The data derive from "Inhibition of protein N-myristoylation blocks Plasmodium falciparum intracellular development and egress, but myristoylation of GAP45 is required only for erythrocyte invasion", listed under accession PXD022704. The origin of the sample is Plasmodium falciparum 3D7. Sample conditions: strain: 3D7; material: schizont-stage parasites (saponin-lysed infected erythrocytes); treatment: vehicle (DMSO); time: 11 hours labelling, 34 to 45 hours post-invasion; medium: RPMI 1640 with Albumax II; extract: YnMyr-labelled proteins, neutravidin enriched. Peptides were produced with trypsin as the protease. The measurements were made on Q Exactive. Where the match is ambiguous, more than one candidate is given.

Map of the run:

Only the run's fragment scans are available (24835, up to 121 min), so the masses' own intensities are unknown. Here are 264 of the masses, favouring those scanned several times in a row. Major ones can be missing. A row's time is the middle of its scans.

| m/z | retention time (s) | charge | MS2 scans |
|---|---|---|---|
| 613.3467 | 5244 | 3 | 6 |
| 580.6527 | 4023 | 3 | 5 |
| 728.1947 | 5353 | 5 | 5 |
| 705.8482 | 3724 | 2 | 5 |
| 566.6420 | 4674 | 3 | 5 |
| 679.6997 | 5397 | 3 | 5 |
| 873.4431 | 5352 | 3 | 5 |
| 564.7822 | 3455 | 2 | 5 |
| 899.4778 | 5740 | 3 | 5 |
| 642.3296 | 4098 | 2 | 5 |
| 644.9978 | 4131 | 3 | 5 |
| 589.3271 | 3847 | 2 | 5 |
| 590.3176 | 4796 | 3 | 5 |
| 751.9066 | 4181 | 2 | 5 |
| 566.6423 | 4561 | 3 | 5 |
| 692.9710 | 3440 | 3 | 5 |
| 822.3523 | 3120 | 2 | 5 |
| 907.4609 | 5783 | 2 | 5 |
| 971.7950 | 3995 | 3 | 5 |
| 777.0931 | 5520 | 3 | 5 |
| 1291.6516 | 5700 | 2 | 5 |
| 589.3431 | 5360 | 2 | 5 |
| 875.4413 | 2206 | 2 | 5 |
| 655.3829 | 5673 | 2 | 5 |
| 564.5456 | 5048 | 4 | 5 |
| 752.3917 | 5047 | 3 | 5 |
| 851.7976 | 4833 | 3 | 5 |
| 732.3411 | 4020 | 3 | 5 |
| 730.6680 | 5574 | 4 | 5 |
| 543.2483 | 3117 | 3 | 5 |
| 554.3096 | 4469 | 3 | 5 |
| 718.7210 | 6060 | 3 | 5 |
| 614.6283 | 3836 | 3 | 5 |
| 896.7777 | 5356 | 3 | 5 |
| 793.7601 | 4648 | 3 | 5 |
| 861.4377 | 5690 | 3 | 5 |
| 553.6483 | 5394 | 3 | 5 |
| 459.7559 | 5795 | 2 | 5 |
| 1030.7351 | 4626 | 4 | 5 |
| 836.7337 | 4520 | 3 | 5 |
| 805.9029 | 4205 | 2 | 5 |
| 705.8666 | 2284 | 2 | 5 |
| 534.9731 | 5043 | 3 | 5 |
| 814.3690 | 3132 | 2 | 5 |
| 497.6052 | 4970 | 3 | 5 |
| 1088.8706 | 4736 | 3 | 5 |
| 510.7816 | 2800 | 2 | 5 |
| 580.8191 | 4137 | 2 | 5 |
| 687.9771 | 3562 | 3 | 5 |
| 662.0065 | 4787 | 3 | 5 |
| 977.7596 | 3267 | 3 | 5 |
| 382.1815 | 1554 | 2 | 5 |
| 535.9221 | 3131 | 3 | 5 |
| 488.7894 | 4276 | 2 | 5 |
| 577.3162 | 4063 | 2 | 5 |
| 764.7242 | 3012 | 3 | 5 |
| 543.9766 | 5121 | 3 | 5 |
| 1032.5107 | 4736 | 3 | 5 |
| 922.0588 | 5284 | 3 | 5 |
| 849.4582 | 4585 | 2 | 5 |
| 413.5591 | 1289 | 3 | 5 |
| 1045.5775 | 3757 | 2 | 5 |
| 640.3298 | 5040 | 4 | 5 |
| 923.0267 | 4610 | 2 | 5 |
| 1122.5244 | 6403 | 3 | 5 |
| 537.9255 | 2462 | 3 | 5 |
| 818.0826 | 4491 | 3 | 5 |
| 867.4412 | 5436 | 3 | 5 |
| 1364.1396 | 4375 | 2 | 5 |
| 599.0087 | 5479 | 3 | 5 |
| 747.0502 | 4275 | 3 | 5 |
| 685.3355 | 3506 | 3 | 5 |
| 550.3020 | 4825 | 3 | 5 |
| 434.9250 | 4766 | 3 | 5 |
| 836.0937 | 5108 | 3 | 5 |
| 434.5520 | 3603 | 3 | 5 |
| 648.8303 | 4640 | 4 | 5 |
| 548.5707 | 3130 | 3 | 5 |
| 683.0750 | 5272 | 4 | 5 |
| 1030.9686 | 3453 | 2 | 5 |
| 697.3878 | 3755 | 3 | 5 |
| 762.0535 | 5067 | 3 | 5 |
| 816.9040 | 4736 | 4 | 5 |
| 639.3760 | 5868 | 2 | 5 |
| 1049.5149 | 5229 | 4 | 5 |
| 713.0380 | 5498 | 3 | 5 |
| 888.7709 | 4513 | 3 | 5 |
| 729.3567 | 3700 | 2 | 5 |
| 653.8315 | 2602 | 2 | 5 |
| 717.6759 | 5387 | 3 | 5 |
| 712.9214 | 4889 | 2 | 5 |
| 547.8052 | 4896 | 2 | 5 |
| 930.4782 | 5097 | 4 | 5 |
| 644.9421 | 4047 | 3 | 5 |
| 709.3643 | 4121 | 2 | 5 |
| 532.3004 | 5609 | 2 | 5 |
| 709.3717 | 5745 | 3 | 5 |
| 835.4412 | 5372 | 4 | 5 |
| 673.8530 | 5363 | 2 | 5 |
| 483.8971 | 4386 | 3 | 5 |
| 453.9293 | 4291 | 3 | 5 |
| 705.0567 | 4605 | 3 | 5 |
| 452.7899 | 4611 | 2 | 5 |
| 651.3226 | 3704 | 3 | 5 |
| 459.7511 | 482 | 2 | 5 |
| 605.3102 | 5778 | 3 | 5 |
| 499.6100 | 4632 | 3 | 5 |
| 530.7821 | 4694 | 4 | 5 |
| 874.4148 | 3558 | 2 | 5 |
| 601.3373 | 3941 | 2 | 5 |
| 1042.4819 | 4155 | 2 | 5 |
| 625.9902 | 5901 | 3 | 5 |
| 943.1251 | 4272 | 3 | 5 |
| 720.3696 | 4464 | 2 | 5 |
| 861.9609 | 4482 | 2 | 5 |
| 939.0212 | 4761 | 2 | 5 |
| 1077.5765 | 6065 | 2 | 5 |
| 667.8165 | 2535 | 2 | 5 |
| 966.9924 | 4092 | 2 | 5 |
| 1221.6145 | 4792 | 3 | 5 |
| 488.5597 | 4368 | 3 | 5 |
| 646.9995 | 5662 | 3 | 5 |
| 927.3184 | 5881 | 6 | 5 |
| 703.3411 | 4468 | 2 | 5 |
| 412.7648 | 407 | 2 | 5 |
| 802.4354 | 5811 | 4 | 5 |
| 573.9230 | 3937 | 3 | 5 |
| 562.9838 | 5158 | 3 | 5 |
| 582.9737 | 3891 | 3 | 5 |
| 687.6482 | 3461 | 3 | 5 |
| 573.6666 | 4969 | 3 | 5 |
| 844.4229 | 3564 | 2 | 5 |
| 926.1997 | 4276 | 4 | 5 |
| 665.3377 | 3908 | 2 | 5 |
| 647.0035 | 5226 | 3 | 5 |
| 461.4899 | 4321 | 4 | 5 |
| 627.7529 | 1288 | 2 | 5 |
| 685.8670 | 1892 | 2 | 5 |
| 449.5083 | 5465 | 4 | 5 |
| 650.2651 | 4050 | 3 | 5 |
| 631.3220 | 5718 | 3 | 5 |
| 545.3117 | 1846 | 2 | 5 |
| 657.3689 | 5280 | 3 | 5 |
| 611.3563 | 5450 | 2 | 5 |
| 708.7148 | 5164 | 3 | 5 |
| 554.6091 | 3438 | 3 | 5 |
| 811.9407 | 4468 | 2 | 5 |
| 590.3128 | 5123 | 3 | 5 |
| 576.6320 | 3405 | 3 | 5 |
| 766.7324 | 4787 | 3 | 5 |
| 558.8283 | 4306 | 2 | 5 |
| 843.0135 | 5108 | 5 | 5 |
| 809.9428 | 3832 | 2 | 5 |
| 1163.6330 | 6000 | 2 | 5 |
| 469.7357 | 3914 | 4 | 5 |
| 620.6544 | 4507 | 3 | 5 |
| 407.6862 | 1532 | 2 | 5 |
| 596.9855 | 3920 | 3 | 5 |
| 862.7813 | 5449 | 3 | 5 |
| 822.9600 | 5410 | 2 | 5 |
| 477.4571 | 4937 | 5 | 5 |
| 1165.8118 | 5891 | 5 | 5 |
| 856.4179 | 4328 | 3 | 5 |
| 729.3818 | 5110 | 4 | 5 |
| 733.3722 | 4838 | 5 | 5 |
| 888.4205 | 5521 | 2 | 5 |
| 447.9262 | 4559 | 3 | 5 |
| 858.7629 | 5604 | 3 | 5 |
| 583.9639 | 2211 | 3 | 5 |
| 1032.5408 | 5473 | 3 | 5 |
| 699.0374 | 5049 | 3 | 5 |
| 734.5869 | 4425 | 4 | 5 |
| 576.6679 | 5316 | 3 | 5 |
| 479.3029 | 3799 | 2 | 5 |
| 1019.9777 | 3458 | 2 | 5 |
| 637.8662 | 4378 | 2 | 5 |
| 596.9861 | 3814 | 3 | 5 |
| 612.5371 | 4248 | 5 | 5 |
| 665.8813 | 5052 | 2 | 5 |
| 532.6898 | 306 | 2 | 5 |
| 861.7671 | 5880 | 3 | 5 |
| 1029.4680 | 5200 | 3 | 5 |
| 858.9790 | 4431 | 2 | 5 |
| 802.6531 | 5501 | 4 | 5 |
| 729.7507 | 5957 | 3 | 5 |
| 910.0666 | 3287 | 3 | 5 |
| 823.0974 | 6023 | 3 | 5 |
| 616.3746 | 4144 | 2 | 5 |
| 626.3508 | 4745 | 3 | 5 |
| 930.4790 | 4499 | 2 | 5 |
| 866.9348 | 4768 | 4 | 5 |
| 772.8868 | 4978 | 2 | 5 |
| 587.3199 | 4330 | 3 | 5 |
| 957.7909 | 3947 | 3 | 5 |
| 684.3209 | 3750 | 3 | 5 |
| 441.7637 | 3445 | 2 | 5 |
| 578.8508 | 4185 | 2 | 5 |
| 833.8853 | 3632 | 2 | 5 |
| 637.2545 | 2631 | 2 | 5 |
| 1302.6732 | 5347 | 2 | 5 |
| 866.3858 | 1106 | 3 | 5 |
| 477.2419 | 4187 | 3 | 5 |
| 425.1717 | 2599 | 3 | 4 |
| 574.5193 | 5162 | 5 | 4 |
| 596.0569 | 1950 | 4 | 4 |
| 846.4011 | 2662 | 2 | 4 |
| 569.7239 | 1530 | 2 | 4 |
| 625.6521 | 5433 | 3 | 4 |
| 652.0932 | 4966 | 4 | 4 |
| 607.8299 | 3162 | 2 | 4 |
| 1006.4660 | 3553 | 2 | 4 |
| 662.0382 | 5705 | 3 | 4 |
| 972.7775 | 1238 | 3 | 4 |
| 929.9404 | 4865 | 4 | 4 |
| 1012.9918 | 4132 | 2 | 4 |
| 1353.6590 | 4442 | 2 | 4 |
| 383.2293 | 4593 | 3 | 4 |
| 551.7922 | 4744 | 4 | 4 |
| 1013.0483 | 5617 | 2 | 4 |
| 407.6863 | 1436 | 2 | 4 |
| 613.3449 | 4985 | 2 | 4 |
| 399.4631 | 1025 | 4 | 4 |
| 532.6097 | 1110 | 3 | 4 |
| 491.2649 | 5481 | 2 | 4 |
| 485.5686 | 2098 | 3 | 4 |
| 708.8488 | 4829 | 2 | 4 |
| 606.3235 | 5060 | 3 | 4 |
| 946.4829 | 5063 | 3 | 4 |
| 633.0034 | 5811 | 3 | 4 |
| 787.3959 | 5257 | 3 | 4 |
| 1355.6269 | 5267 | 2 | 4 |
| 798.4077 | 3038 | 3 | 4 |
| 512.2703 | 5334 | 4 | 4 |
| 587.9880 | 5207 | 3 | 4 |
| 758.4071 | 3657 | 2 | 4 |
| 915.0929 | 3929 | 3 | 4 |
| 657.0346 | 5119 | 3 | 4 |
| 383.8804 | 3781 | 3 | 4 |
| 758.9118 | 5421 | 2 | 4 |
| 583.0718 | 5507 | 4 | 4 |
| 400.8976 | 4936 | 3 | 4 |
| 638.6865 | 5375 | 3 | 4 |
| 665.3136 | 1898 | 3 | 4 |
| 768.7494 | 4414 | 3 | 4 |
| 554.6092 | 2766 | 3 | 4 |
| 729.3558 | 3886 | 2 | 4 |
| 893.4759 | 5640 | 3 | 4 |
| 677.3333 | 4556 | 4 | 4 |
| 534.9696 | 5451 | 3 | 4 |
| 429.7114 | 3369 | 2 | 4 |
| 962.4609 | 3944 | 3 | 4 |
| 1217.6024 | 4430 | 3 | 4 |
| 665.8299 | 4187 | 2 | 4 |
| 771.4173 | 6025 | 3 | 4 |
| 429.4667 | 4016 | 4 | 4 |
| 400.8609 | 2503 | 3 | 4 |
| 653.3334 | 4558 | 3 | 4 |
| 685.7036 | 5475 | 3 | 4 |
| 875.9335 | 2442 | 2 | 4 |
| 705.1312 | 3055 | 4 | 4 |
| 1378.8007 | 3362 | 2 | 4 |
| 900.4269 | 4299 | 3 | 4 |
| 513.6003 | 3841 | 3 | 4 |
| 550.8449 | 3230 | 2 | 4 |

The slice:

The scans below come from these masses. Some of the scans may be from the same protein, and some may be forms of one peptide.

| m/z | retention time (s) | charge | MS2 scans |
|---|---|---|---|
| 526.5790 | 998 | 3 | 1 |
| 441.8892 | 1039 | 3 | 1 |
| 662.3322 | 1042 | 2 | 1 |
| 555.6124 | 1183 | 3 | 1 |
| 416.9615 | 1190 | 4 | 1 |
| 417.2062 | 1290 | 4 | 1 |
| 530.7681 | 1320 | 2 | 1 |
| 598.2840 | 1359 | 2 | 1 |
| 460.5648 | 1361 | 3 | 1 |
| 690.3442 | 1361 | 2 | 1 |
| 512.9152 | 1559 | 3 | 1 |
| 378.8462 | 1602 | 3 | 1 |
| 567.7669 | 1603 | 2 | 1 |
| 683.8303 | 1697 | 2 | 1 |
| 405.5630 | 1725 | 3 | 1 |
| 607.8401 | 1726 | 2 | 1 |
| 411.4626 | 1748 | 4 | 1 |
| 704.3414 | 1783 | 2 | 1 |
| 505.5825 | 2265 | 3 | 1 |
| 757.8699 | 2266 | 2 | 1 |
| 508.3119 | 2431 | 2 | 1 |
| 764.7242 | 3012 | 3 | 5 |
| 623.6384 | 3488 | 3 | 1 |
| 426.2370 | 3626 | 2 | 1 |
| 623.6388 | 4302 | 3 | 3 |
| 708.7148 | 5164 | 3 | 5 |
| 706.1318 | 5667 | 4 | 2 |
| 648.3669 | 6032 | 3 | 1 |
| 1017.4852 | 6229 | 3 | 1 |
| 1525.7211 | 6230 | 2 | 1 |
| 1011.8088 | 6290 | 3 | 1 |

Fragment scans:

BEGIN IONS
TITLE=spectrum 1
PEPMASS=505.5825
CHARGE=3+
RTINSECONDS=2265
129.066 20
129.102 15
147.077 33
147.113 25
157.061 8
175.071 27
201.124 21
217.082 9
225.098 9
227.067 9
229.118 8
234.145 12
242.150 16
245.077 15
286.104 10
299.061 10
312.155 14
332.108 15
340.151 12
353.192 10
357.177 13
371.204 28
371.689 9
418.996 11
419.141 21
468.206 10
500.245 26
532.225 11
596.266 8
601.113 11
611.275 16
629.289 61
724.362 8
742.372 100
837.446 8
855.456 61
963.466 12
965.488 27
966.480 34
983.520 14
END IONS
Peak assignments: 129.10 = y1-H2O, 147.08 = a2, 147.11 = y1, 157.06 = b2-H2O, 175.07 = b2, 201.12 = internal DI-CO, 217.08 = internal SE, 225.10 = internal HS, 227.07 = internal ED-H2O, 229.12 = internal DI, 234.15 = y2, 242.15 = internal IQ, 245.08 = internal ED, 286.10 = b3-H2O, 332.11 = internal SED, 353.19 = y3-H2O, 357.18 = internal DIQ, 371.20 = y3, 371.69 = y6²⁺, 419.14 = b4, 500.25 = y4, 532.23 = b5, 611.28 = y5-H2O, 629.29 = y5, 724.36 = y6-H2O, 742.37 = y6, 837.45 = y7-H2O, 855.46 = y7, 983.52 = y8
Leading candidate: SSEDIQILEEHSK (confidence 99%)
Source protein: Apical merozoite protein (PF3D7_0419700, Q8I1P1)

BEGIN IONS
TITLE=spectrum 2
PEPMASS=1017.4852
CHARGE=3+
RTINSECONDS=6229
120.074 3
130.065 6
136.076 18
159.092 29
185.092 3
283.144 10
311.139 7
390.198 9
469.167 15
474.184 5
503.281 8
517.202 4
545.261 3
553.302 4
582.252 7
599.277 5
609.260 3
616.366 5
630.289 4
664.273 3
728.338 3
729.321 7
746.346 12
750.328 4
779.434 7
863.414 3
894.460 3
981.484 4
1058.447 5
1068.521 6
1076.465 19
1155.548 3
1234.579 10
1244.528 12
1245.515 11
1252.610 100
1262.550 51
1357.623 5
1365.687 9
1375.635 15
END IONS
Peak assignments: 136.08 = immonium Y, 159.09 = immonium W, 185.09 = internal PS, 283.14 = internal YF-CO, 311.14 = internal YF, 390.20 = y3, 469.17 = b4-NH3, 474.18 = internal PSSSD, 503.28 = y4, 517.20 = internal SENW, 582.25 = b5-NH3, 599.28 = b5, 616.37 = y5, 728.34 = b6-H2O, 729.32 = b6-NH3, 746.35 = b6, 779.43 = y6, 894.46 = y7, 981.48 = y8, 1058.45 = b9-H2O, 1068.52 = y9, 1076.47 = b9, 1155.55 = y10, 1244.53 = b10-H2O, 1245.52 = b10-NH3, 1252.61 = y11, 1262.55 = b10, 1357.62 = b11-H2O, 1365.69 = y12, 1375.64 = b11
Leading candidate: QQNDLFSENWLYFLPSSSDYLLNEK (confidence 99%)
Source protein: Apical merozoite protein (PF3D7_0419700, Q8I1P1)

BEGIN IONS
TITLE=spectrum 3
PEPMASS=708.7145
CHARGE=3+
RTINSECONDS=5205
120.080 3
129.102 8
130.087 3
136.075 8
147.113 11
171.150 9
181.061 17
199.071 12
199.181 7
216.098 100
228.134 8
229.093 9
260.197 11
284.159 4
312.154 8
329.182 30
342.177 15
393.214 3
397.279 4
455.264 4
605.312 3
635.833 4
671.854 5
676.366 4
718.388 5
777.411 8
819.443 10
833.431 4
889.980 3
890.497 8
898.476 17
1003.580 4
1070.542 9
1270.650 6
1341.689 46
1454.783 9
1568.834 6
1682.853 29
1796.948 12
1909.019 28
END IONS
Peak assignments: 129.10 = y1-H2O, 130.09 = y1-NH3, 147.11 = y1, 199.07 = b2-NH3, 216.10 = b2, 228.13 = internal LN, 229.09 = internal NN, 260.20 = y2, 312.15 = b3-NH3, 329.18 = b3, 342.18 = internal LNN, 605.31 = y5, 635.83 = y11²⁺, 718.39 = y6, 819.44 = y7, 833.43 = y15-NH3²⁺, 889.98 = y16-NH3²⁺, 898.48 = y16²⁺, 1070.54 = y9, 1270.65 = y11, 1341.69 = y12, 1454.78 = y13, 1568.83 = y14, 1682.85 = y15, 1909.02 = y17
Leading candidate: SQLLNNIASLNHTLSEEIK (confidence 99%)
Source protein: Apical merozoite protein (PF3D7_0419700, Q8I1P1)

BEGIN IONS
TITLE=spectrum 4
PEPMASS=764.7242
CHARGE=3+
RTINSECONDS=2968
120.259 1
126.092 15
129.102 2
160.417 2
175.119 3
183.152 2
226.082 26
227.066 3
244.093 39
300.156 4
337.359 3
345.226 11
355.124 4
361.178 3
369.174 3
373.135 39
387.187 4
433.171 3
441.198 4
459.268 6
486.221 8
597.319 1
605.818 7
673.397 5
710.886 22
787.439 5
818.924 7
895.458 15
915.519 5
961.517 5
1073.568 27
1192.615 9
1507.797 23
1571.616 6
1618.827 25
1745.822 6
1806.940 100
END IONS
Peak assignments: no ion series assigned
Leading candidate: none found

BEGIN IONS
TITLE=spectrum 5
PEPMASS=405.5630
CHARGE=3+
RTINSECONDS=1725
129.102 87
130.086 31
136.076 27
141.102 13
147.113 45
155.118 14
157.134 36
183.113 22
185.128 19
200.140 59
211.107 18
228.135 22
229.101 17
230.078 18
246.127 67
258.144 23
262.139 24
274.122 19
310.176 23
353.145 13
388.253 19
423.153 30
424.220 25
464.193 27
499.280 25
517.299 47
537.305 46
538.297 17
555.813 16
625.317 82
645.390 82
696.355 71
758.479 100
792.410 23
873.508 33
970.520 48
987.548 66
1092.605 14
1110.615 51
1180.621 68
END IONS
Peak assignments: 129.10 = y1-H2O, 130.09 = y1-NH3, 147.11 = y1, 200.14 = a2, 211.11 = b2-NH3, 228.14 = b2, 230.08 = internal ND, 258.14 = y2-NH3, 388.25 = y3, 517.30 = y4, 645.39 = y5, 758.48 = y6, 873.51 = y7, 970.52 = y8-NH3, 987.55 = y8
Leading candidate: NINDIKELQK (confidence 99%)
Source protein: Apical merozoite protein (PF3D7_0419700, Q8I1P1)

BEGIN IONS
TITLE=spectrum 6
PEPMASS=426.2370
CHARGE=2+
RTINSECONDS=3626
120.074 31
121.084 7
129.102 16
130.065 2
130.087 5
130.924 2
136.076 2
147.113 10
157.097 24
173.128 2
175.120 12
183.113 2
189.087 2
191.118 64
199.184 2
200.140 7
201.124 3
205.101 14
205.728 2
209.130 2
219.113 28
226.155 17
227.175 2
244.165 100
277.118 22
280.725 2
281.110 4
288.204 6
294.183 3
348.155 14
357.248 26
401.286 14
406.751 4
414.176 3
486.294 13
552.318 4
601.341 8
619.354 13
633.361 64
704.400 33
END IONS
Peak assignments: 129.10 = y1-H2O, 130.09 = y1-NH3, 147.11 = y1, 191.12 = a2, 219.11 = b2, 226.16 = y2-H2O, 244.17 = y2, 277.12 = internal FE, 348.16 = internal AFE, 357.25 = y3, 486.29 = y4, 633.36 = y5, 704.40 = y6
Leading candidate: FAFELPK (confidence 99%)
Source protein: Uncharacterized protein (PF3D7_1345300, C0H5H3)

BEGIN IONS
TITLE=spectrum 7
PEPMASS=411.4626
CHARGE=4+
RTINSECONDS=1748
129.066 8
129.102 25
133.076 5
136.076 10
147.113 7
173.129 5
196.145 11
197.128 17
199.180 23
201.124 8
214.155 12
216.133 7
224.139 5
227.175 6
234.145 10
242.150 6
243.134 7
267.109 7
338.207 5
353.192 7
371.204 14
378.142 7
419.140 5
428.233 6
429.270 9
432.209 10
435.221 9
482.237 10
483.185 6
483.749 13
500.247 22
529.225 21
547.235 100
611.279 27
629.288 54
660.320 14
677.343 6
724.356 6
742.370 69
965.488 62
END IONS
Against scan 1, this peptide measures about 128.10 Da heavier. Recurring here: that scan's y1, y2, y3, y4, y5 and y6. Shifted by that mass: scan 1's b4 to 547.24 (b5 here), b5 to 660.32 (b6 here).
Peak assignments: 129.10 = y1-H2O, 147.11 = y1, 199.18 = internal IL-CO, 214.16 = internal IQ-CO, 216.13 = b2, 227.18 = internal IL, 234.15 = y2, 242.15 = internal IQ, 243.13 = internal LE, 267.11 = internal EH, 353.19 = y3-H2O, 371.20 = y3, 419.14 = internal SSED, 428.23 = y7²⁺, 432.21 = b4, 482.24 = y4-H2O, 483.19 = internal EEHS, 483.75 = y8-NH3²⁺, 500.25 = y4, 529.23 = b5-H2O, 547.24 = b5, 611.28 = y5-H2O, 629.29 = y5, 660.32 = b6, 724.36 = y6-H2O, 742.37 = y6
Leading candidate: KSSEDIQILEEHSK (confidence 99%)
Source protein: Apical merozoite protein (PF3D7_0419700, Q8I1P1)

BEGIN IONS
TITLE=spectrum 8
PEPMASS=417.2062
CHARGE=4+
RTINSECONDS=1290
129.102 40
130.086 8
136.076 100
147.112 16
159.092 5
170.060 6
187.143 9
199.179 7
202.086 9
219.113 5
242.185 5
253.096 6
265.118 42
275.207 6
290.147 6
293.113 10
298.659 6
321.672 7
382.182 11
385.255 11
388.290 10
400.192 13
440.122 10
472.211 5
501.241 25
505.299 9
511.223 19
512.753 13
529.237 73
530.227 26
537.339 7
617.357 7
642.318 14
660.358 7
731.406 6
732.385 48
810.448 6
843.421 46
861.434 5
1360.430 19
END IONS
Peak assignments: 129.10 = y1-H2O, 130.09 = y1-NH3, 136.08 = immonium Y, 147.11 = y1, 242.19 = internal LK, 265.12 = b4²⁺, 275.21 = y2, 293.11 = internal YE, 382.18 = b3-H2O, 388.29 = y3, 400.19 = b3, 501.24 = a4, 511.22 = b4-H2O, 512.75 = y8²⁺, 529.24 = b4, 617.36 = y5, 642.32 = b5, 732.39 = y6, 843.42 = y7-H2O, 861.43 = y7
Leading candidate: ERNEIYEN[+0.9840]NDLKK (confidence 95%) / ERNEIYENN[+0.9840]DLKK (confidence 5%)
Source protein: Apical merozoite protein (PF3D7_0419700, Q8I1P1)

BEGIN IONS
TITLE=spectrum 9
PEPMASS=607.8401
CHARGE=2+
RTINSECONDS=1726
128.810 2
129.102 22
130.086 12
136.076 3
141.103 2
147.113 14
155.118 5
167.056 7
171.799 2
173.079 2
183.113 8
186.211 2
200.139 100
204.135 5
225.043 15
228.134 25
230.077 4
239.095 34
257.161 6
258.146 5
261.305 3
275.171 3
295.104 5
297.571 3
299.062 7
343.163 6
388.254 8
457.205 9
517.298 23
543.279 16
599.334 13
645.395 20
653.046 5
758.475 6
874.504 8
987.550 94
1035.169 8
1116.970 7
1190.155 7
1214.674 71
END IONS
Same neutral mass as scan 5, in a different charge state and at about the same time. Shared peaks include scan 5's b2, y1, y3, y4, y5, y6 and y8.
Peak assignments: 129.10 = y1-H2O, 130.09 = y1-NH3, 147.11 = y1, 200.14 = a2, 228.13 = b2, 230.08 = internal ND, 257.16 = y2-H2O, 258.15 = y2-NH3, 275.17 = y2, 343.16 = internal IND, 388.25 = y3, 457.21 = b4, 517.30 = y4, 599.33 = prec-NH3²⁺, 645.40 = y5, 758.48 = y6, 987.55 = y8, 1214.67 = prec
Leading candidate: NINDIKELQK (confidence 99%)
Source protein: Apical merozoite protein (PF3D7_0419700, Q8I1P1)

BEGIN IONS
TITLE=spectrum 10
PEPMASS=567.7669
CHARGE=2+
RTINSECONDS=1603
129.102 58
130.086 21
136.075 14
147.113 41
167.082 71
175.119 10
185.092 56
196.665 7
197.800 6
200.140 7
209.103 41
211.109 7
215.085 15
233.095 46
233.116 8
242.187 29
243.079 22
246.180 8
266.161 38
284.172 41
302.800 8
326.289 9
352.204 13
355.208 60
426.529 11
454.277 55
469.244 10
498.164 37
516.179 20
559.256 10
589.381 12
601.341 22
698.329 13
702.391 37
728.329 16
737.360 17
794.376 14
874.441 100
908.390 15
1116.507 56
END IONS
Peak assignments: 129.10 = y1-H2O, 130.09 = y1-NH3, 147.11 = y1, 209.10 = internal AH, 233.10 = a2, 243.08 = b2-H2O, 266.16 = y2-H2O, 284.17 = y2, 355.21 = y3, 454.28 = y4, 516.18 = b5-H2O, 559.26 = prec-NH3²⁺, 601.34 = y5, 702.39 = y6, 874.44 = y8
Leading candidate: EMGDTFVAHK (confidence 99%)
Source protein: Apical merozoite protein (PF3D7_0419700, Q8I1P1)

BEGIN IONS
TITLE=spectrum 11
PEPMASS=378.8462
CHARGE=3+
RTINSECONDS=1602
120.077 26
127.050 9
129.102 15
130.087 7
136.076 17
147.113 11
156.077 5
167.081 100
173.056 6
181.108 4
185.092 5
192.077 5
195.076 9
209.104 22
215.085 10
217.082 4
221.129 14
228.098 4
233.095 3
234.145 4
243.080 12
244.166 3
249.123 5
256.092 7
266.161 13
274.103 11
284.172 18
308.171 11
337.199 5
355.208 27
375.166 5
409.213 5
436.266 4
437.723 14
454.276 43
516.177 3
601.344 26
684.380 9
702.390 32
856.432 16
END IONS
The same neutral mass as scan 10, in a different charge state and at about the same time. The peaks in common include that scan's y1, y2, y3, y4, y5 and y6.
Peak assignments: 129.10 = y1-H2O, 130.09 = y1-NH3, 147.11 = y1, 173.06 = internal GD, 181.11 = internal AH-CO, 209.10 = internal AH, 217.08 = internal DT, 221.13 = internal TF-CO, 233.10 = a2, 243.08 = b2-H2O, 249.12 = internal TF, 256.09 = internal GDT-H2O, 266.16 = y2-H2O, 274.10 = internal GDT, 284.17 = y2, 308.17 = internal VAH, 337.20 = y3-H2O, 355.21 = y3, 409.21 = y7²⁺, 436.27 = y4-H2O, 437.72 = y8²⁺, 454.28 = y4, 516.18 = b5-H2O, 601.34 = y5, 684.38 = y6-H2O, 702.39 = y6, 856.43 = y8-H2O
Leading candidate: EMGDTFVAHK (confidence 99%)
Source protein: Apical merozoite protein (PF3D7_0419700, Q8I1P1)

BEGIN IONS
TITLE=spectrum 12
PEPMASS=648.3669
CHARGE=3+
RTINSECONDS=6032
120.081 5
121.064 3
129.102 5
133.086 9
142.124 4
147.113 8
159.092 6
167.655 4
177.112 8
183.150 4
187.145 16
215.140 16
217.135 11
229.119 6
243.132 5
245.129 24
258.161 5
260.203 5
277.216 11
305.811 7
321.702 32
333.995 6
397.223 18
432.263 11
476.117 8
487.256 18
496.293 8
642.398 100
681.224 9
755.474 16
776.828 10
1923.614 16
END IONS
Peak assignments: 120.08 = immonium F, 129.10 = y1-H2O, 147.11 = y1, 159.09 = immonium W, 187.15 = a2, 215.14 = b2, 217.14 = internal PF-CO, 243.13 = internal LE, 245.13 = internal PF, 321.70 = y5²⁺, 397.22 = internal PLW, 432.26 = y3, 487.26 = internal PFLE, 496.29 = internal PLWV, 642.40 = y5, 755.47 = y6
Leading candidate: LTPFLELTSGEIPLWVK (confidence 90%)
Source protein: EH domain-containing protein (PF3D7_0304200, Q9NLB8)

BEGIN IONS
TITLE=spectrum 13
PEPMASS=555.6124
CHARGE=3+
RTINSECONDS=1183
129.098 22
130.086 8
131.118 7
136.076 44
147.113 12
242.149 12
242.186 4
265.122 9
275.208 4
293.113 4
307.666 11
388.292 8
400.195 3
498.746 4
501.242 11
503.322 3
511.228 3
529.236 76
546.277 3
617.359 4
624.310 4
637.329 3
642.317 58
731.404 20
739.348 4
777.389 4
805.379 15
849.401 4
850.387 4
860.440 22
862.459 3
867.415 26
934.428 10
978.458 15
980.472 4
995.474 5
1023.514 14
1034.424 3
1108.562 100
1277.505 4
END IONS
Compared with scan 8, this peptide measures about 0.98 Da lighter. Recurring here: that scan's b3, b4, b4²⁺, b5, y1, y2, y3 and y5. Shifted by that mass: scan 8's y6 to 731.40, y7 to 860.44.
Peak assignments: 130.09 = y1-NH3, 136.08 = immonium Y, 147.11 = y1, 242.19 = internal LK, 265.12 = b4²⁺, 275.21 = y2, 293.11 = internal YE, 388.29 = y3, 400.20 = b3, 501.24 = a4, 503.32 = y4, 511.23 = b4-H2O, 529.24 = b4, 617.36 = y5, 624.31 = b5-H2O, 642.32 = b5, 731.40 = y6, 777.39 = a6, 805.38 = b6, 860.44 = y7, 934.43 = b7, 1023.51 = y8
Leading candidate: ERNEIYENNDLKK (confidence 99%)
Source protein: Apical merozoite protein (PF3D7_0419700, Q8I1P1)

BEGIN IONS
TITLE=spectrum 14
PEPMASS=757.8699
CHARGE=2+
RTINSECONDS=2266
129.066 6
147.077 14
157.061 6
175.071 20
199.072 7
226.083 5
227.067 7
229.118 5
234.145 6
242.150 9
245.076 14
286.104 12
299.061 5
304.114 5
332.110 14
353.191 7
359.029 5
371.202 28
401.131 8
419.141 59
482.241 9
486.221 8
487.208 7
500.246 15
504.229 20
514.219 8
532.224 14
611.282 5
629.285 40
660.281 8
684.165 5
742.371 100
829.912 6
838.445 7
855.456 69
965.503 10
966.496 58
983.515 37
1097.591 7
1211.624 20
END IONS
Same neutral mass as scan 1, at another charge and at about the same time. Shared peaks include that scan's b5, y2, y3, y4, y5, y6, y7 and y8.
Peak assignments: 147.08 = a2, 157.06 = b2-H2O, 175.07 = b2, 227.07 = internal ED-H2O, 229.12 = internal DI, 234.15 = y2, 242.15 = internal IQ, 245.08 = internal ED, 286.10 = b3-H2O, 304.11 = b3, 332.11 = internal SED, 353.19 = y3-H2O, 371.20 = y3, 401.13 = b4-H2O, 419.14 = b4, 486.22 = internal EDIQ, 500.25 = y4, 504.23 = a5, 514.22 = b5-H2O, 532.22 = b5, 611.28 = y5-H2O, 629.29 = y5, 660.28 = b6, 742.37 = y6, 855.46 = y7, 965.50 = y8-H2O, 966.50 = y8-NH3, 983.52 = y8, 1211.62 = y10
Leading candidate: SSEDIQILEEHSK (confidence 99%)
Source protein: Apical merozoite protein (PF3D7_0419700, Q8I1P1)

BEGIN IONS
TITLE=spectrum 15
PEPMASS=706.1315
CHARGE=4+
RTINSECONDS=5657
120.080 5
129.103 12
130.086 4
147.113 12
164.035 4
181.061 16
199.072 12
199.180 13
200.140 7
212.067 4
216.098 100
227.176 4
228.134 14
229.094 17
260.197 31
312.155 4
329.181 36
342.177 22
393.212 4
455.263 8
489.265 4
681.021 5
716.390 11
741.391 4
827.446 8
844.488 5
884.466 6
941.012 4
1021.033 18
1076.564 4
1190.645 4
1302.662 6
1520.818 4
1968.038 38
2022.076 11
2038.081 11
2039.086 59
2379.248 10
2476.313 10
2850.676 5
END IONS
Against scan 3, this peptide measures about 697.38 Da heavier. The peaks in common include scan 3's b2, b3, y1 and y2. Shifted by that mass: scan 3's y11 to 1968.04 (y17 here), y12 to 2039.09 (y18 here).
Peak assignments: 129.10 = y1-H2O, 130.09 = y1-NH3, 147.11 = y1, 199.07 = b2-NH3, 199.18 = internal LL-CO, 200.14 = internal LN-CO, 216.10 = b2, 227.18 = internal LL, 228.13 = internal LN, 229.09 = internal NN, 260.20 = y2, 312.16 = b3-NH3, 329.18 = b3, 342.18 = internal LNN, 455.26 = internal LLNN, 489.27 = y4, 716.39 = y6, 827.45 = y14²⁺, 844.49 = y7, 884.47 = y15²⁺, 941.01 = y16²⁺, 1190.65 = y21²⁺, 1968.04 = y17, 2022.08 = y18-NH3, 2039.09 = y18, 2476.31 = y22-NH3
Leading candidate: SQLLNNIASLNHTLSEEIKNINDIK (confidence 99%)
Source protein: Apical merozoite protein (PF3D7_0419700, Q8I1P1)

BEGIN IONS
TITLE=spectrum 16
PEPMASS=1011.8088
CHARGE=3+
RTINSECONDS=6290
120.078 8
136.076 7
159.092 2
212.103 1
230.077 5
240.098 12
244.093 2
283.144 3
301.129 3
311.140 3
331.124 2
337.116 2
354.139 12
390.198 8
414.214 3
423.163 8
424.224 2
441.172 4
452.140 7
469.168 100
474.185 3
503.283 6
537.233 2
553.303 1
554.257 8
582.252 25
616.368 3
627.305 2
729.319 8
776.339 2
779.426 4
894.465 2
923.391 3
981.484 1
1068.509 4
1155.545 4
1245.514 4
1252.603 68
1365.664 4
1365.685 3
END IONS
Against scan 2, this peptide measures about 17.03 Da lighter. The peaks in common include that scan's y5, y6, y7, y8, y9, y10, y11 and y12. Moved by the same mass: scan 2's b5 to 582.25, b6 to 729.32, b10 to 1245.51.
Peak assignments: 120.08 = immonium F, 136.08 = immonium Y, 159.09 = immonium W, 212.10 = a2, 230.08 = internal ND, 240.10 = b2, 244.09 = internal EN, 283.14 = internal YF-CO, 301.13 = internal NW, 311.14 = internal YF, 331.12 = internal SEN, 337.12 = b3-NH3, 354.14 = b3, 390.20 = y3, 414.21 = internal NWL, 424.22 = internal LYF, 441.17 = a4, 452.14 = b4-NH3, 469.17 = b4, 474.19 = internal PSSSD, 503.28 = y4, 554.26 = a5, 582.25 = b5, 616.37 = y5, 729.32 = b6, 779.43 = y6, 894.47 = y7, 981.48 = y8, 1068.51 = y9, 1155.55 = y10, 1245.51 = b10, 1252.60 = y11, 1365.69 = y12
Leading candidate: [-17.0265]-QQNDLFSENWLYFLPSSSDYLLNEK (confidence 99%)
Source protein: Apical merozoite protein (PF3D7_0419700, Q8I1P1)

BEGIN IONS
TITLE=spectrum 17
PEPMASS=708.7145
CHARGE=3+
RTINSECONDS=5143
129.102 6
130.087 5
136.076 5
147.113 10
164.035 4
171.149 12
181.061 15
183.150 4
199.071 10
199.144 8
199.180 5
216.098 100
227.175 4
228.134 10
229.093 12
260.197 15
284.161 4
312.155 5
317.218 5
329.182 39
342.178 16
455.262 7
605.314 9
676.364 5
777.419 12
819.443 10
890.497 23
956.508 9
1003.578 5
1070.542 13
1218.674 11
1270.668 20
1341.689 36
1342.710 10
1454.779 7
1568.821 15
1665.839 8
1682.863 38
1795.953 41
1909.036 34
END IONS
The same precursor as scan 3. Recurring here: that scan's y7, y9, y11, y12, y13, y14, y15 and y17.
Peak assignments: 129.10 = y1-H2O, 130.09 = y1-NH3, 147.11 = y1, 199.07 = b2-NH3, 199.18 = internal LL-CO, 216.10 = b2, 227.18 = internal LL, 228.13 = internal LN, 229.09 = internal NN, 260.20 = y2, 312.16 = b3-NH3, 329.18 = b3, 342.18 = internal LNN, 455.26 = internal LLNN, 605.31 = y5, 819.44 = y7, 956.51 = y8, 1070.54 = y9, 1270.67 = y11, 1341.69 = y12, 1454.78 = y13, 1568.82 = y14, 1665.84 = y15-NH3, 1682.86 = y15, 1795.95 = y16, 1909.04 = y17
Leading candidate: SQLLNNIASLNHTLSEEIK (confidence 99%)
Source protein: Apical merozoite protein (PF3D7_0419700, Q8I1P1)

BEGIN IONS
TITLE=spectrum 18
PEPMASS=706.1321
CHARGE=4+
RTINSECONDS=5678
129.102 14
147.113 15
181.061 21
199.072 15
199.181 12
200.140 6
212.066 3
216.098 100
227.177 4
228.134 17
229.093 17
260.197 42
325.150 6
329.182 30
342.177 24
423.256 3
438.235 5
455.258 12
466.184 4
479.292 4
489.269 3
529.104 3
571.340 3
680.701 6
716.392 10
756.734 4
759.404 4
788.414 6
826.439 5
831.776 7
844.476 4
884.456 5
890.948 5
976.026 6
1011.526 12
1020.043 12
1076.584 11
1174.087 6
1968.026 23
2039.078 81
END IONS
The same precursor as scan 15 and at about the same time. Recurring here: scan 15's y1, y2, y4, y6, y7, y15²⁺, y17 and y18.
Peak assignments: 129.10 = y1-H2O, 147.11 = y1, 199.07 = b2-NH3, 199.18 = internal LL-CO, 200.14 = internal LN-CO, 216.10 = b2, 227.18 = internal LL, 228.13 = internal LN, 229.09 = internal NN, 260.20 = y2, 329.18 = b3, 342.18 = internal LNN, 455.26 = internal LLNN, 479.29 = y8²⁺, 489.27 = y4, 716.39 = y6, 831.78 = y22³⁺, 844.48 = y7, 884.46 = y15²⁺, 1011.53 = y18-NH3²⁺, 1020.04 = y18²⁺, 1076.58 = y19²⁺, 1968.03 = y17, 2039.08 = y18
Leading candidate: SQLLNNIASLNHTLSEEIKNINDIK (confidence 99%)
Source protein: Apical merozoite protein (PF3D7_0419700, Q8I1P1)

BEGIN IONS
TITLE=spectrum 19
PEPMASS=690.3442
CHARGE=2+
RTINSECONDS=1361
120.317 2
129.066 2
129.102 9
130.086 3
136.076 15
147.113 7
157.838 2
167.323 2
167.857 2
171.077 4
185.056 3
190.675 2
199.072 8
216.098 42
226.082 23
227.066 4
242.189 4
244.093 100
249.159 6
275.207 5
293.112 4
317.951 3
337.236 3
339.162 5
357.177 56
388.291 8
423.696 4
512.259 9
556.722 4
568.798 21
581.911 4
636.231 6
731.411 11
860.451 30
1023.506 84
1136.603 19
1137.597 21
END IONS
Compared with scan 13, the neutral mass is about 285.14 Da lighter. Shared peaks include scan 13's y1, y2, y3, y6, y7 and y8. Shifted by that mass: that scan's b4 to 244.09 (b2 here), b5 to 357.18 (b3 here).
Peak assignments: 129.10 = y1-H2O, 130.09 = y1-NH3, 136.08 = immonium Y, 147.11 = y1, 216.10 = a2, 226.08 = b2-H2O, 227.07 = b2-NH3, 244.09 = b2, 275.21 = y2, 293.11 = internal YE, 339.16 = b3-H2O, 357.18 = b3, 388.29 = y3, 512.26 = y8²⁺, 568.80 = y9²⁺, 731.41 = y6, 860.45 = y7, 1023.51 = y8, 1136.60 = y9, 1137.60 = y9 iso1
Leading candidate: NEIYENNDLKK (confidence 99%)
Source protein: Apical merozoite protein (PF3D7_0419700, Q8I1P1)

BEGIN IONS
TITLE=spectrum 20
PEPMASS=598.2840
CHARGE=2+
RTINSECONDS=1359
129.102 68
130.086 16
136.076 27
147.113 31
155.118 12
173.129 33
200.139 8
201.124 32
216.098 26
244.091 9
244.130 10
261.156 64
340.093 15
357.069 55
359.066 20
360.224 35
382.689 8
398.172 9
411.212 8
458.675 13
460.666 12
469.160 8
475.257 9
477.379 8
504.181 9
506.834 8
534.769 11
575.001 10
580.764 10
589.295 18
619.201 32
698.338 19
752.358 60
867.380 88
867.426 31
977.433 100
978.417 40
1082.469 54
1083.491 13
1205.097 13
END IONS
Peak assignments: 129.10 = y1-H2O, 130.09 = y1-NH3, 136.08 = immonium Y, 147.11 = y1, 173.13 = a2, 201.12 = b2, 216.10 = internal SQ, 244.09 = internal QD, 244.13 = y2-NH3, 261.16 = y2, 360.22 = y3, 589.30 = y5, 752.36 = y6, 867.38 = y7, 977.43 = y8-H2O, 978.42 = y8-NH3, 1082.47 = y9
Leading candidate: LSQDYNDVNK (confidence 99%)
Source protein: Plasmodium RESA N-terminal domain-containing protein (PF3D7_0402000, Q8I206)

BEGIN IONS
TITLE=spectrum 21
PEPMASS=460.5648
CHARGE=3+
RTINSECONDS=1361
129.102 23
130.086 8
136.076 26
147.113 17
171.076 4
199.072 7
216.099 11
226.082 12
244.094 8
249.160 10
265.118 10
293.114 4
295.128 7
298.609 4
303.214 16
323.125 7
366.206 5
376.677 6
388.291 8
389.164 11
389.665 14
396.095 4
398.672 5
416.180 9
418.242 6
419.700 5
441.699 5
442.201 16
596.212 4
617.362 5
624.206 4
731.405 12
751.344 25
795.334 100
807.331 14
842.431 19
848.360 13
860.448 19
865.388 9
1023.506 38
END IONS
Same neutral mass as scan 19, in a different charge state and at about the same time. Recurring here: that scan's b2, y1, y3, y6, y7 and y8.
Peak assignments: 129.10 = y1-H2O, 130.09 = y1-NH3, 136.08 = immonium Y, 147.11 = y1, 216.10 = a2, 226.08 = b2-H2O, 244.09 = b2, 366.21 = y6²⁺, 388.29 = y3, 617.36 = y5, 731.41 = y6, 842.43 = y7-H2O, 860.45 = y7, 1023.51 = y8
Leading candidate: NEIYENNDLKK (confidence 99%)
Source protein: Apical merozoite protein (PF3D7_0419700, Q8I1P1)

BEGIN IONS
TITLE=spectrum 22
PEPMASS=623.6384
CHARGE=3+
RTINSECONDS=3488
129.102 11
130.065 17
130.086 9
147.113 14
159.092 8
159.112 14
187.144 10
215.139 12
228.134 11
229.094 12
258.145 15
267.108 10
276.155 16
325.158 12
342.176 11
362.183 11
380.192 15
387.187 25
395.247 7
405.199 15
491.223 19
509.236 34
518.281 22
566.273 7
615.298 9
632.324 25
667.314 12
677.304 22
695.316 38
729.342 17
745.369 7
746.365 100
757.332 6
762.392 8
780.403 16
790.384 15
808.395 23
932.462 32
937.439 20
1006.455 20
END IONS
Peak assignments: 129.10 = y1-H2O, 130.09 = y1-NH3, 147.11 = y1, 159.09 = immonium W, 215.14 = a2, 228.13 = internal NI, 229.09 = internal NN, 258.15 = y2-H2O, 267.11 = internal HE, 276.16 = y2, 342.18 = internal NNI, 362.18 = b3-H2O, 380.19 = b3, 387.19 = y3-H2O, 405.20 = y3, 491.22 = b4-H2O, 509.24 = b4, 518.28 = y4, 566.27 = internal IHEW, 615.30 = y5-NH3, 632.32 = y5, 667.31 = b11-H2O²⁺, 677.30 = b5-H2O, 695.32 = b5, 729.34 = y6-NH3, 745.37 = y12²⁺, 746.37 = y6, 780.40 = a6, 790.38 = b6-H2O, 808.40 = b6, 932.46 = y8, 937.44 = b7, 1006.46 = b8-H2O
Leading candidate: EIHEWLESVNNIEEK (confidence 99%)
Source protein: Apical merozoite protein (PF3D7_0419700, Q8I1P1)

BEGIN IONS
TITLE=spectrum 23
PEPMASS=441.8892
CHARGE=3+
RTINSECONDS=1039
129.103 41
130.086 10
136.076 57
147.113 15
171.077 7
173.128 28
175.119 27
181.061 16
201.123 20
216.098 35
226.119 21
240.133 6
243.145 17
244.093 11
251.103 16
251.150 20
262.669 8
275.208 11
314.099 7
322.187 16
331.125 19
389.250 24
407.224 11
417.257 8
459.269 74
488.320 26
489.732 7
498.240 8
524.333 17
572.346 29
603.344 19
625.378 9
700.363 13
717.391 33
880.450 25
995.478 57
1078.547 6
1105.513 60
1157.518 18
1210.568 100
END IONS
Compared with scan 20, the neutral mass is about 128.09 Da heavier. Recurring here: scan 20's b2 and y1. Moved by the same mass: scan 20's y2 to 389.25 (y3 here), y3 to 488.32 (y4 here), y5 to 717.39 (y6 here), y6 to 880.45 (y7 here), y7 to 995.48 (y8 here).
Peak assignments: 129.10 = y1-H2O, 130.09 = y1-NH3, 136.08 = immonium Y, 147.11 = y1, 173.13 = a2, 201.12 = b2, 216.10 = internal SQ, 243.15 = internal NK, 244.09 = internal QD, 275.21 = y2, 331.13 = internal SQD, 389.25 = y3, 488.32 = y4, 489.73 = y8-NH3²⁺, 498.24 = y8²⁺, 603.34 = y5, 700.36 = y6-NH3, 717.39 = y6, 880.45 = y7, 995.48 = y8, 1210.57 = y10
Leading candidate: LSQDYNDVNKK (confidence 99%)
Source protein: Plasmodium RESA N-terminal domain-containing protein (PF3D7_0402000, Q8I206)

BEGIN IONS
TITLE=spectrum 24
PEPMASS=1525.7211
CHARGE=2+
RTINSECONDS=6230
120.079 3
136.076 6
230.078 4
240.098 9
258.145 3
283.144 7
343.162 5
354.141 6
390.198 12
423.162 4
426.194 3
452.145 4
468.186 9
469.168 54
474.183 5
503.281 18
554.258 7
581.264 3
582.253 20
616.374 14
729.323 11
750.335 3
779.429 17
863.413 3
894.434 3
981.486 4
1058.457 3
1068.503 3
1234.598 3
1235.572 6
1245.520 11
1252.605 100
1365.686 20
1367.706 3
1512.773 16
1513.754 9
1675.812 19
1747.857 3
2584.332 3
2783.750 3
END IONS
Same neutral mass as scan 2, at another charge and at about the same time. The peaks in common include scan 2's y3, y4, y6, y8, y11 and y12.
Peak assignments: 120.08 = immonium F, 136.08 = immonium Y, 230.08 = internal ND, 240.10 = b2-NH3, 258.15 = y2-H2O, 343.16 = internal NDL, 354.14 = b3-NH3, 390.20 = y3, 468.19 = b4-H2O, 469.17 = b4-NH3, 474.18 = internal PSSSD, 503.28 = y4, 581.26 = b5-H2O, 582.25 = b5-NH3, 729.32 = b6-NH3, 779.43 = y6, 981.49 = y8, 1058.46 = b9-H2O, 1234.60 = y11-H2O, 1235.57 = y11-NH3, 1245.52 = b10-NH3, 1252.61 = y11, 1365.69 = y12, 1675.81 = y14
Leading candidate: QQNDLFSENWLYFLPSSSDYLLNEK (confidence 90%)
Source protein: Apical merozoite protein (PF3D7_0419700, Q8I1P1)

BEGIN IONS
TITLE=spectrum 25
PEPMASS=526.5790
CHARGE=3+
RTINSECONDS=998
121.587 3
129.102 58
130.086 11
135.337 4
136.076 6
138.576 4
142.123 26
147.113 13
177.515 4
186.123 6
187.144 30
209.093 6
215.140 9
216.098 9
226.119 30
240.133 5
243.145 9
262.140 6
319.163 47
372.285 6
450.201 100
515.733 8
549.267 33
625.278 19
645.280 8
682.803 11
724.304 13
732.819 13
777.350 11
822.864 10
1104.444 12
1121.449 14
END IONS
Peak assignments: 129.10 = y1-H2O, 130.09 = y1-NH3, 147.11 = y1, 187.14 = a2, 215.14 = b2, 216.10 = internal TN, 243.15 = internal NK, 262.14 = y2, 319.16 = y3, 450.20 = y4, 549.27 = y5, 625.28 = y11²⁺, 724.30 = y13-NH3²⁺, 732.82 = y13²⁺, 777.35 = y7, 1104.44 = y10-NH3, 1121.45 = y10
Leading candidate: ITNKDDNNNVMGDK (confidence 99%)
Source protein: Uncharacterized protein (PF3D7_1113800, Q8IIM4)

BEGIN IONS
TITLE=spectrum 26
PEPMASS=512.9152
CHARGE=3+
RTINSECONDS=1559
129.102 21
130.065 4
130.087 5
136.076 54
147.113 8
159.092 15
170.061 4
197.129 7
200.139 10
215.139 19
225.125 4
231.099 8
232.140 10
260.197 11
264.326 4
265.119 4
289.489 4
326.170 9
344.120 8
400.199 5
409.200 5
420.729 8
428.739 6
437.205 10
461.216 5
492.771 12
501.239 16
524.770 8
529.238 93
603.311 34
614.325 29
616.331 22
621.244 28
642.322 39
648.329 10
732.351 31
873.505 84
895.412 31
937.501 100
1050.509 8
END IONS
Compared with scan 13, this peptide measures about 128.09 Da lighter. The peaks in common include that scan's b3, b4, b4²⁺, b5 and y1. Moved by the same mass: that scan's y3 to 260.20 (y2 here), y6 to 603.31 (y5 here), y7 to 732.35 (y6 here), y8 to 895.41 (y7 here).
Peak assignments: 129.10 = y1-H2O, 130.09 = y1-NH3, 136.08 = immonium Y, 147.11 = y1, 260.20 = y2, 265.12 = b4²⁺, 344.12 = internal NND, 400.20 = b3, 501.24 = a4, 529.24 = b4, 603.31 = y5, 614.33 = a5, 642.32 = b5, 732.35 = y6, 895.41 = y7
Leading candidate: ERNEIYENNDLK (confidence 99%)
Source protein: Apical merozoite protein (PF3D7_0419700, Q8I1P1)

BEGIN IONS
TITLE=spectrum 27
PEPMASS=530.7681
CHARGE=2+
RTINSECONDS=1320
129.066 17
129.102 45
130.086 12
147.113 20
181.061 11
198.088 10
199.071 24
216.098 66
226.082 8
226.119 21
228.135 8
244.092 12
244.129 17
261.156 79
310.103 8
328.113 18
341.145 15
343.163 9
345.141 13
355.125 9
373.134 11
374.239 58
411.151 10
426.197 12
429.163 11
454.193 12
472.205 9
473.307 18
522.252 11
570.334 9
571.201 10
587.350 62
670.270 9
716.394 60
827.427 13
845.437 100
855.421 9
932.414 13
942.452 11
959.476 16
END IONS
Peak assignments: 129.10 = y1-H2O, 130.09 = y1-NH3, 147.11 = y1, 198.09 = b2-H2O, 199.07 = b2-NH3, 216.10 = b2, 226.08 = internal NE-H2O, 228.14 = internal LN, 244.09 = internal NE, 244.13 = y2-NH3, 261.16 = y2, 328.11 = b3-NH3, 343.16 = internal ENV, 345.14 = b3, 355.13 = internal NEE-H2O, 373.13 = internal NEE, 374.24 = y3, 472.21 = internal EENV, 473.31 = y4, 522.25 = prec-NH3²⁺, 571.20 = b5-NH3, 587.35 = y5, 670.27 = b6-NH3, 716.39 = y6, 827.43 = y7-H2O, 845.44 = y7, 942.45 = y8-NH3, 959.48 = y8
Leading candidate: TNEENVLNK (confidence 99%)
Source protein: Apical merozoite protein (PF3D7_0419700, Q8I1P1)

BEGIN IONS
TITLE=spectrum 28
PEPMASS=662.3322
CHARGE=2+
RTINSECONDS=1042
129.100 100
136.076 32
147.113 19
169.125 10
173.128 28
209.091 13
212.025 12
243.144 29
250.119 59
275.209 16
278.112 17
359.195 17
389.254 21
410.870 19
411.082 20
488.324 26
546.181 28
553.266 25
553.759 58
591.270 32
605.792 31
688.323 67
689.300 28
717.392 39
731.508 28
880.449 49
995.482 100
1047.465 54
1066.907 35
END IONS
The same neutral mass as scan 23, in a different charge state and at about the same time. The peaks in common include that scan's y1, y2, y3, y4, y6, y7 and y8.
Peak assignments: 136.08 = immonium Y, 147.11 = y1, 173.13 = a2, 275.21 = y2, 359.20 = y6²⁺, 389.25 = y3, 488.32 = y4, 553.27 = y9-H2O²⁺, 553.76 = y9-NH3²⁺, 605.79 = y10²⁺, 717.39 = y6, 880.45 = y7, 995.48 = y8
Leading candidate: LSQDYNDVNKK (confidence 99%)
Source protein: Plasmodium RESA N-terminal domain-containing protein (PF3D7_0402000, Q8I206)

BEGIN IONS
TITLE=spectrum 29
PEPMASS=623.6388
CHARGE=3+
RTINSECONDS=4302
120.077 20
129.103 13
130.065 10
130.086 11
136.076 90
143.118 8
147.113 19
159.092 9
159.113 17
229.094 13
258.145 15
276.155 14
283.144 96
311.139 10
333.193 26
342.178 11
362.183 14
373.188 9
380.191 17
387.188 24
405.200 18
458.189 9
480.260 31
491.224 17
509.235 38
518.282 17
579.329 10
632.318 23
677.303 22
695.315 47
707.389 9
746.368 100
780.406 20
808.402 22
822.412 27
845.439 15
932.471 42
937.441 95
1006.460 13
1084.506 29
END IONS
Same precursor as scan 22, but 14 min later. The peaks in common include scan 22's b7, y1, y2, y3, y4, y5, y6 and y8.
Peak assignments: 129.10 = y1-H2O, 130.09 = y1-NH3, 147.11 = y1, 159.09 = immonium W, 229.09 = internal NN, 258.15 = y2-H2O, 276.16 = y2, 342.18 = internal NNI, 362.18 = b3-H2O, 380.19 = b3, 387.19 = y3-H2O, 405.20 = y3, 491.22 = b4-H2O, 509.24 = b4, 518.28 = y4, 632.32 = y5, 677.30 = b5-H2O, 695.32 = b5, 746.37 = y6, 780.41 = a6, 808.40 = b6, 845.44 = y7, 932.47 = y8, 937.44 = b7, 1006.46 = b8-H2O
Leading candidate: EIHEWLESVNNIEEK (confidence 99%)
Source protein: Apical merozoite protein (PF3D7_0419700, Q8I1P1)

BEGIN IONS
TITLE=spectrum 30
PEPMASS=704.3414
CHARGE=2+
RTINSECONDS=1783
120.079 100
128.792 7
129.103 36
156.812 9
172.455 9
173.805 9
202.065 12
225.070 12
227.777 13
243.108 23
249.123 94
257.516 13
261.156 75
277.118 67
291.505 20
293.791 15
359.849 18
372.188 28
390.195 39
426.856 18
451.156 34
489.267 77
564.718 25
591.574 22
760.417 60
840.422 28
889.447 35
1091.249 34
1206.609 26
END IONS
Peak assignments: 120.08 = immonium F, 129.10 = y1-H2O, 243.11 = internal NQ, 249.12 = a2, 261.16 = y2, 277.12 = b2, 372.19 = y3-H2O, 390.20 = y3, 489.27 = y4, 760.42 = y7, 889.45 = y8
Leading candidate: FENQEGTIVENK (confidence 99%)
Source protein: EH domain-containing protein (PF3D7_0304200, Q9NLB8)

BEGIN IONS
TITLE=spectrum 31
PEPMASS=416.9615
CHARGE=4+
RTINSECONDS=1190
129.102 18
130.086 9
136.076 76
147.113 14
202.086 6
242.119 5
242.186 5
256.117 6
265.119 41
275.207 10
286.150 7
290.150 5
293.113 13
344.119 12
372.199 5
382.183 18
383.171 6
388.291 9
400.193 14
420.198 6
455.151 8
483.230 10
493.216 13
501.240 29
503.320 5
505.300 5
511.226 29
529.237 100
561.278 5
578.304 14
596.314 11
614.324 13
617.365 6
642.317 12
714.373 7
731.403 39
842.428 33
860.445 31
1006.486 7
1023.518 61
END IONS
The same neutral mass as scan 13, in a different charge state and at about the same time. Recurring here: scan 13's y1, y2, y3, y4, y5, y6, y7 and y8.
Peak assignments: 129.10 = y1-H2O, 130.09 = y1-NH3, 136.08 = immonium Y, 147.11 = y1, 242.19 = internal LK, 256.12 = b4-H2O²⁺, 265.12 = b4²⁺, 275.21 = y2, 286.15 = b2, 293.11 = internal YE, 344.12 = internal NND, 372.20 = a3, 382.18 = b3-H2O, 383.17 = b3-NH3, 388.29 = y3, 400.19 = b3, 501.24 = a4, 503.32 = y4, 511.23 = b4-H2O, 529.24 = b4, 614.32 = a5, 617.37 = y5, 642.32 = b5, 714.37 = y6-NH3, 731.40 = y6, 842.43 = y7-H2O, 860.45 = y7, 1006.49 = y8-NH3, 1023.52 = y8
Leading candidate: ERNEIYENNDLKK (confidence 99%)
Source protein: Apical merozoite protein (PF3D7_0419700, Q8I1P1)

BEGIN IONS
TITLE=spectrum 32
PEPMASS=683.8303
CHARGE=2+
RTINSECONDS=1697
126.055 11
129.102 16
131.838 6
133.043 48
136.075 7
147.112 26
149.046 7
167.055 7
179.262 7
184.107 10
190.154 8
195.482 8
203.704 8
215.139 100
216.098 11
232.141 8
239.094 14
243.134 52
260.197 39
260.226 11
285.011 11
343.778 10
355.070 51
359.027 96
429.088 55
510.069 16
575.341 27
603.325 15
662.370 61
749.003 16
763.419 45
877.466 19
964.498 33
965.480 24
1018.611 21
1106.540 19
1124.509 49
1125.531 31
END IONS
Peak assignments: 129.10 = y1-H2O, 133.04 = immonium C(cam), 147.11 = y1, 215.14 = a2, 216.10 = internal NT, 243.13 = b2, 260.20 = y2, 575.34 = y5, 662.37 = y6, 763.42 = y7, 877.47 = y8, 964.50 = y9, 1124.51 = y10
Leading candidate: LEC[+57.0215]SNTSSEVLK (confidence 99%)
Source protein: EH domain-containing protein (PF3D7_0304200, Q9NLB8)

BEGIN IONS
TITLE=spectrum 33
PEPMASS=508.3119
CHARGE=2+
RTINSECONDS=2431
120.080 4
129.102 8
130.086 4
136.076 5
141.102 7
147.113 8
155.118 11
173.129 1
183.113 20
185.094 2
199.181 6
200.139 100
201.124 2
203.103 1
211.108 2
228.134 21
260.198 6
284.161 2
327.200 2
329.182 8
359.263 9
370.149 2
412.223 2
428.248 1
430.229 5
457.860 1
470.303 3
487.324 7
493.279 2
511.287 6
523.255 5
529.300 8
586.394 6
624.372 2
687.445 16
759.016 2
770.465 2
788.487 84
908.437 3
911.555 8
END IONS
Peak assignments: 129.10 = y1-H2O, 130.09 = y1-NH3, 147.11 = y1, 173.13 = internal TV-CO, 183.11 = internal TV-H2O, 185.09 = internal TT-H2O, 200.14 = a2, 201.12 = internal TV, 203.10 = internal TT, 211.11 = b2-NH3, 228.13 = b2, 260.20 = y2, 327.20 = internal VQV, 329.18 = b3, 359.26 = y3, 412.22 = b4-H2O, 428.25 = internal TVQV, 430.23 = b4, 470.30 = y4-NH3, 487.32 = y4, 511.29 = b5-H2O, 529.30 = b5, 586.39 = y5, 687.45 = y6, 788.49 = y7
Leading candidate: NITTVQVLK (confidence 99%)
Source protein: Uncharacterized protein (PF3D7_1113800, Q8IIM4)

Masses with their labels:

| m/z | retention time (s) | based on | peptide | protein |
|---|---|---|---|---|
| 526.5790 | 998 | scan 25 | ITNKDDNNNVMGDK | Uncharacterized protein (Q8IIM4) |
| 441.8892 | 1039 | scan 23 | LSQDYNDVNKK | Plasmodium RESA N-terminal domain-containing protein (Q8I206) |
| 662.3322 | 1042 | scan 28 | LSQDYNDVNKK | Plasmodium RESA N-terminal domain-containing protein (Q8I206) |
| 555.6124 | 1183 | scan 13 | ERNEIYENNDLKK | Apical merozoite protein (Q8I1P1) |
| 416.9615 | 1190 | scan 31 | ERNEIYENNDLKK | Apical merozoite protein (Q8I1P1) |
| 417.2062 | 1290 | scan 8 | ERNEIYEN[+0.9840]NDLKK (site uncertain) | Apical merozoite protein (Q8I1P1) |
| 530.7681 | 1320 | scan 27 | TNEENVLNK | Apical merozoite protein (Q8I1P1) |
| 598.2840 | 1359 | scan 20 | LSQDYNDVNK | Plasmodium RESA N-terminal domain-containing protein (Q8I206) |
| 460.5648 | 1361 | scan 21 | NEIYENNDLKK | Apical merozoite protein (Q8I1P1) |
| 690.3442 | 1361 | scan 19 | NEIYENNDLKK | Apical merozoite protein (Q8I1P1) |
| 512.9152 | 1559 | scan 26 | ERNEIYENNDLK | Apical merozoite protein (Q8I1P1) |
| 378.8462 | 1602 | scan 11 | EMGDTFVAHK | Apical merozoite protein (Q8I1P1) |
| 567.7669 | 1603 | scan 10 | EMGDTFVAHK | Apical merozoite protein (Q8I1P1) |
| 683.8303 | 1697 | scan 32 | LEC[+57.0215]SNTSSEVLK | EH domain-containing protein (Q9NLB8) |
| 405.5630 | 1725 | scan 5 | NINDIKELQK | Apical merozoite protein (Q8I1P1) |
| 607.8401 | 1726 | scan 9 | NINDIKELQK | Apical merozoite protein (Q8I1P1) |
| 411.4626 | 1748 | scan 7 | KSSEDIQILEEHSK | Apical merozoite protein (Q8I1P1) |
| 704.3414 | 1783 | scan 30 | FENQEGTIVENK | EH domain-containing protein (Q9NLB8) |
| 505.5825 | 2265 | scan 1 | SSEDIQILEEHSK | Apical merozoite protein (Q8I1P1) |
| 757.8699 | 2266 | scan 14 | SSEDIQILEEHSK | Apical merozoite protein (Q8I1P1) |
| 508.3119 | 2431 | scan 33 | NITTVQVLK | Uncharacterized protein (Q8IIM4) |
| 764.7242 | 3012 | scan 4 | no label | - |
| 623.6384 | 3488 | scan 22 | EIHEWLESVNNIEEK | Apical merozoite protein (Q8I1P1) |
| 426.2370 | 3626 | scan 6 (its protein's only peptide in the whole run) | FAFELPK | Uncharacterized protein (C0H5H3) (rests on one peptide) |
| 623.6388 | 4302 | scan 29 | EIHEWLESVNNIEEK | Apical merozoite protein (Q8I1P1) |
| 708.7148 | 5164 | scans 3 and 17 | SQLLNNIASLNHTLSEEIK | Apical merozoite protein (Q8I1P1) |
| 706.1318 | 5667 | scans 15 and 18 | SQLLNNIASLNHTLSEEIKNINDIK | Apical merozoite protein (Q8I1P1) |
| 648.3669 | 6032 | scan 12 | LTPFLELTSGEIPLWVK | EH domain-containing protein (Q9NLB8) |
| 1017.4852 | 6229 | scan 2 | QQNDLFSENWLYFLPSSSDYLLNEK | Apical merozoite protein (Q8I1P1) |
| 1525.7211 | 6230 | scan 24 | QQNDLFSENWLYFLPSSSDYLLNEK | Apical merozoite protein (Q8I1P1) |
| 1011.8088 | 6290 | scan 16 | [-17.0265]-QQNDLFSENWLYFLPSSSDYLLNEK | Apical merozoite protein (Q8I1P1) |

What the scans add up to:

- Scans 1, 2, 3, 5, 7, 8, 9, 10, 11, 13, 14, 15, 16, 17, 18, 19, 21, 22, 24, 26, 27, 29 and 31: 12 peptides of Apical merozoite protein (PF3D7_0419700, Q8I1P1). These scans cover residues 45-53, 58-67, 130-142, 159-172, 177-191 and 200-253 of its 325 residues.
- Scans 12, 30 and 32: 3 peptides of EH domain-containing protein (PF3D7_0304200, Q9NLB8). These scans cover residues 141-152 and 412-440 of its 533 residues.
- Scans 20, 23 and 28: 2 peptides of Plasmodium RESA N-terminal domain-containing protein (PF3D7_0402000, Q8I206). These scans cover residues 150-160 of its 428 residues.
- Scans 25 and 33: 2 peptides of Uncharacterized protein (PF3D7_1113800, Q8IIM4). These scans cover residues 14-27 and 432-440 of its 702 residues.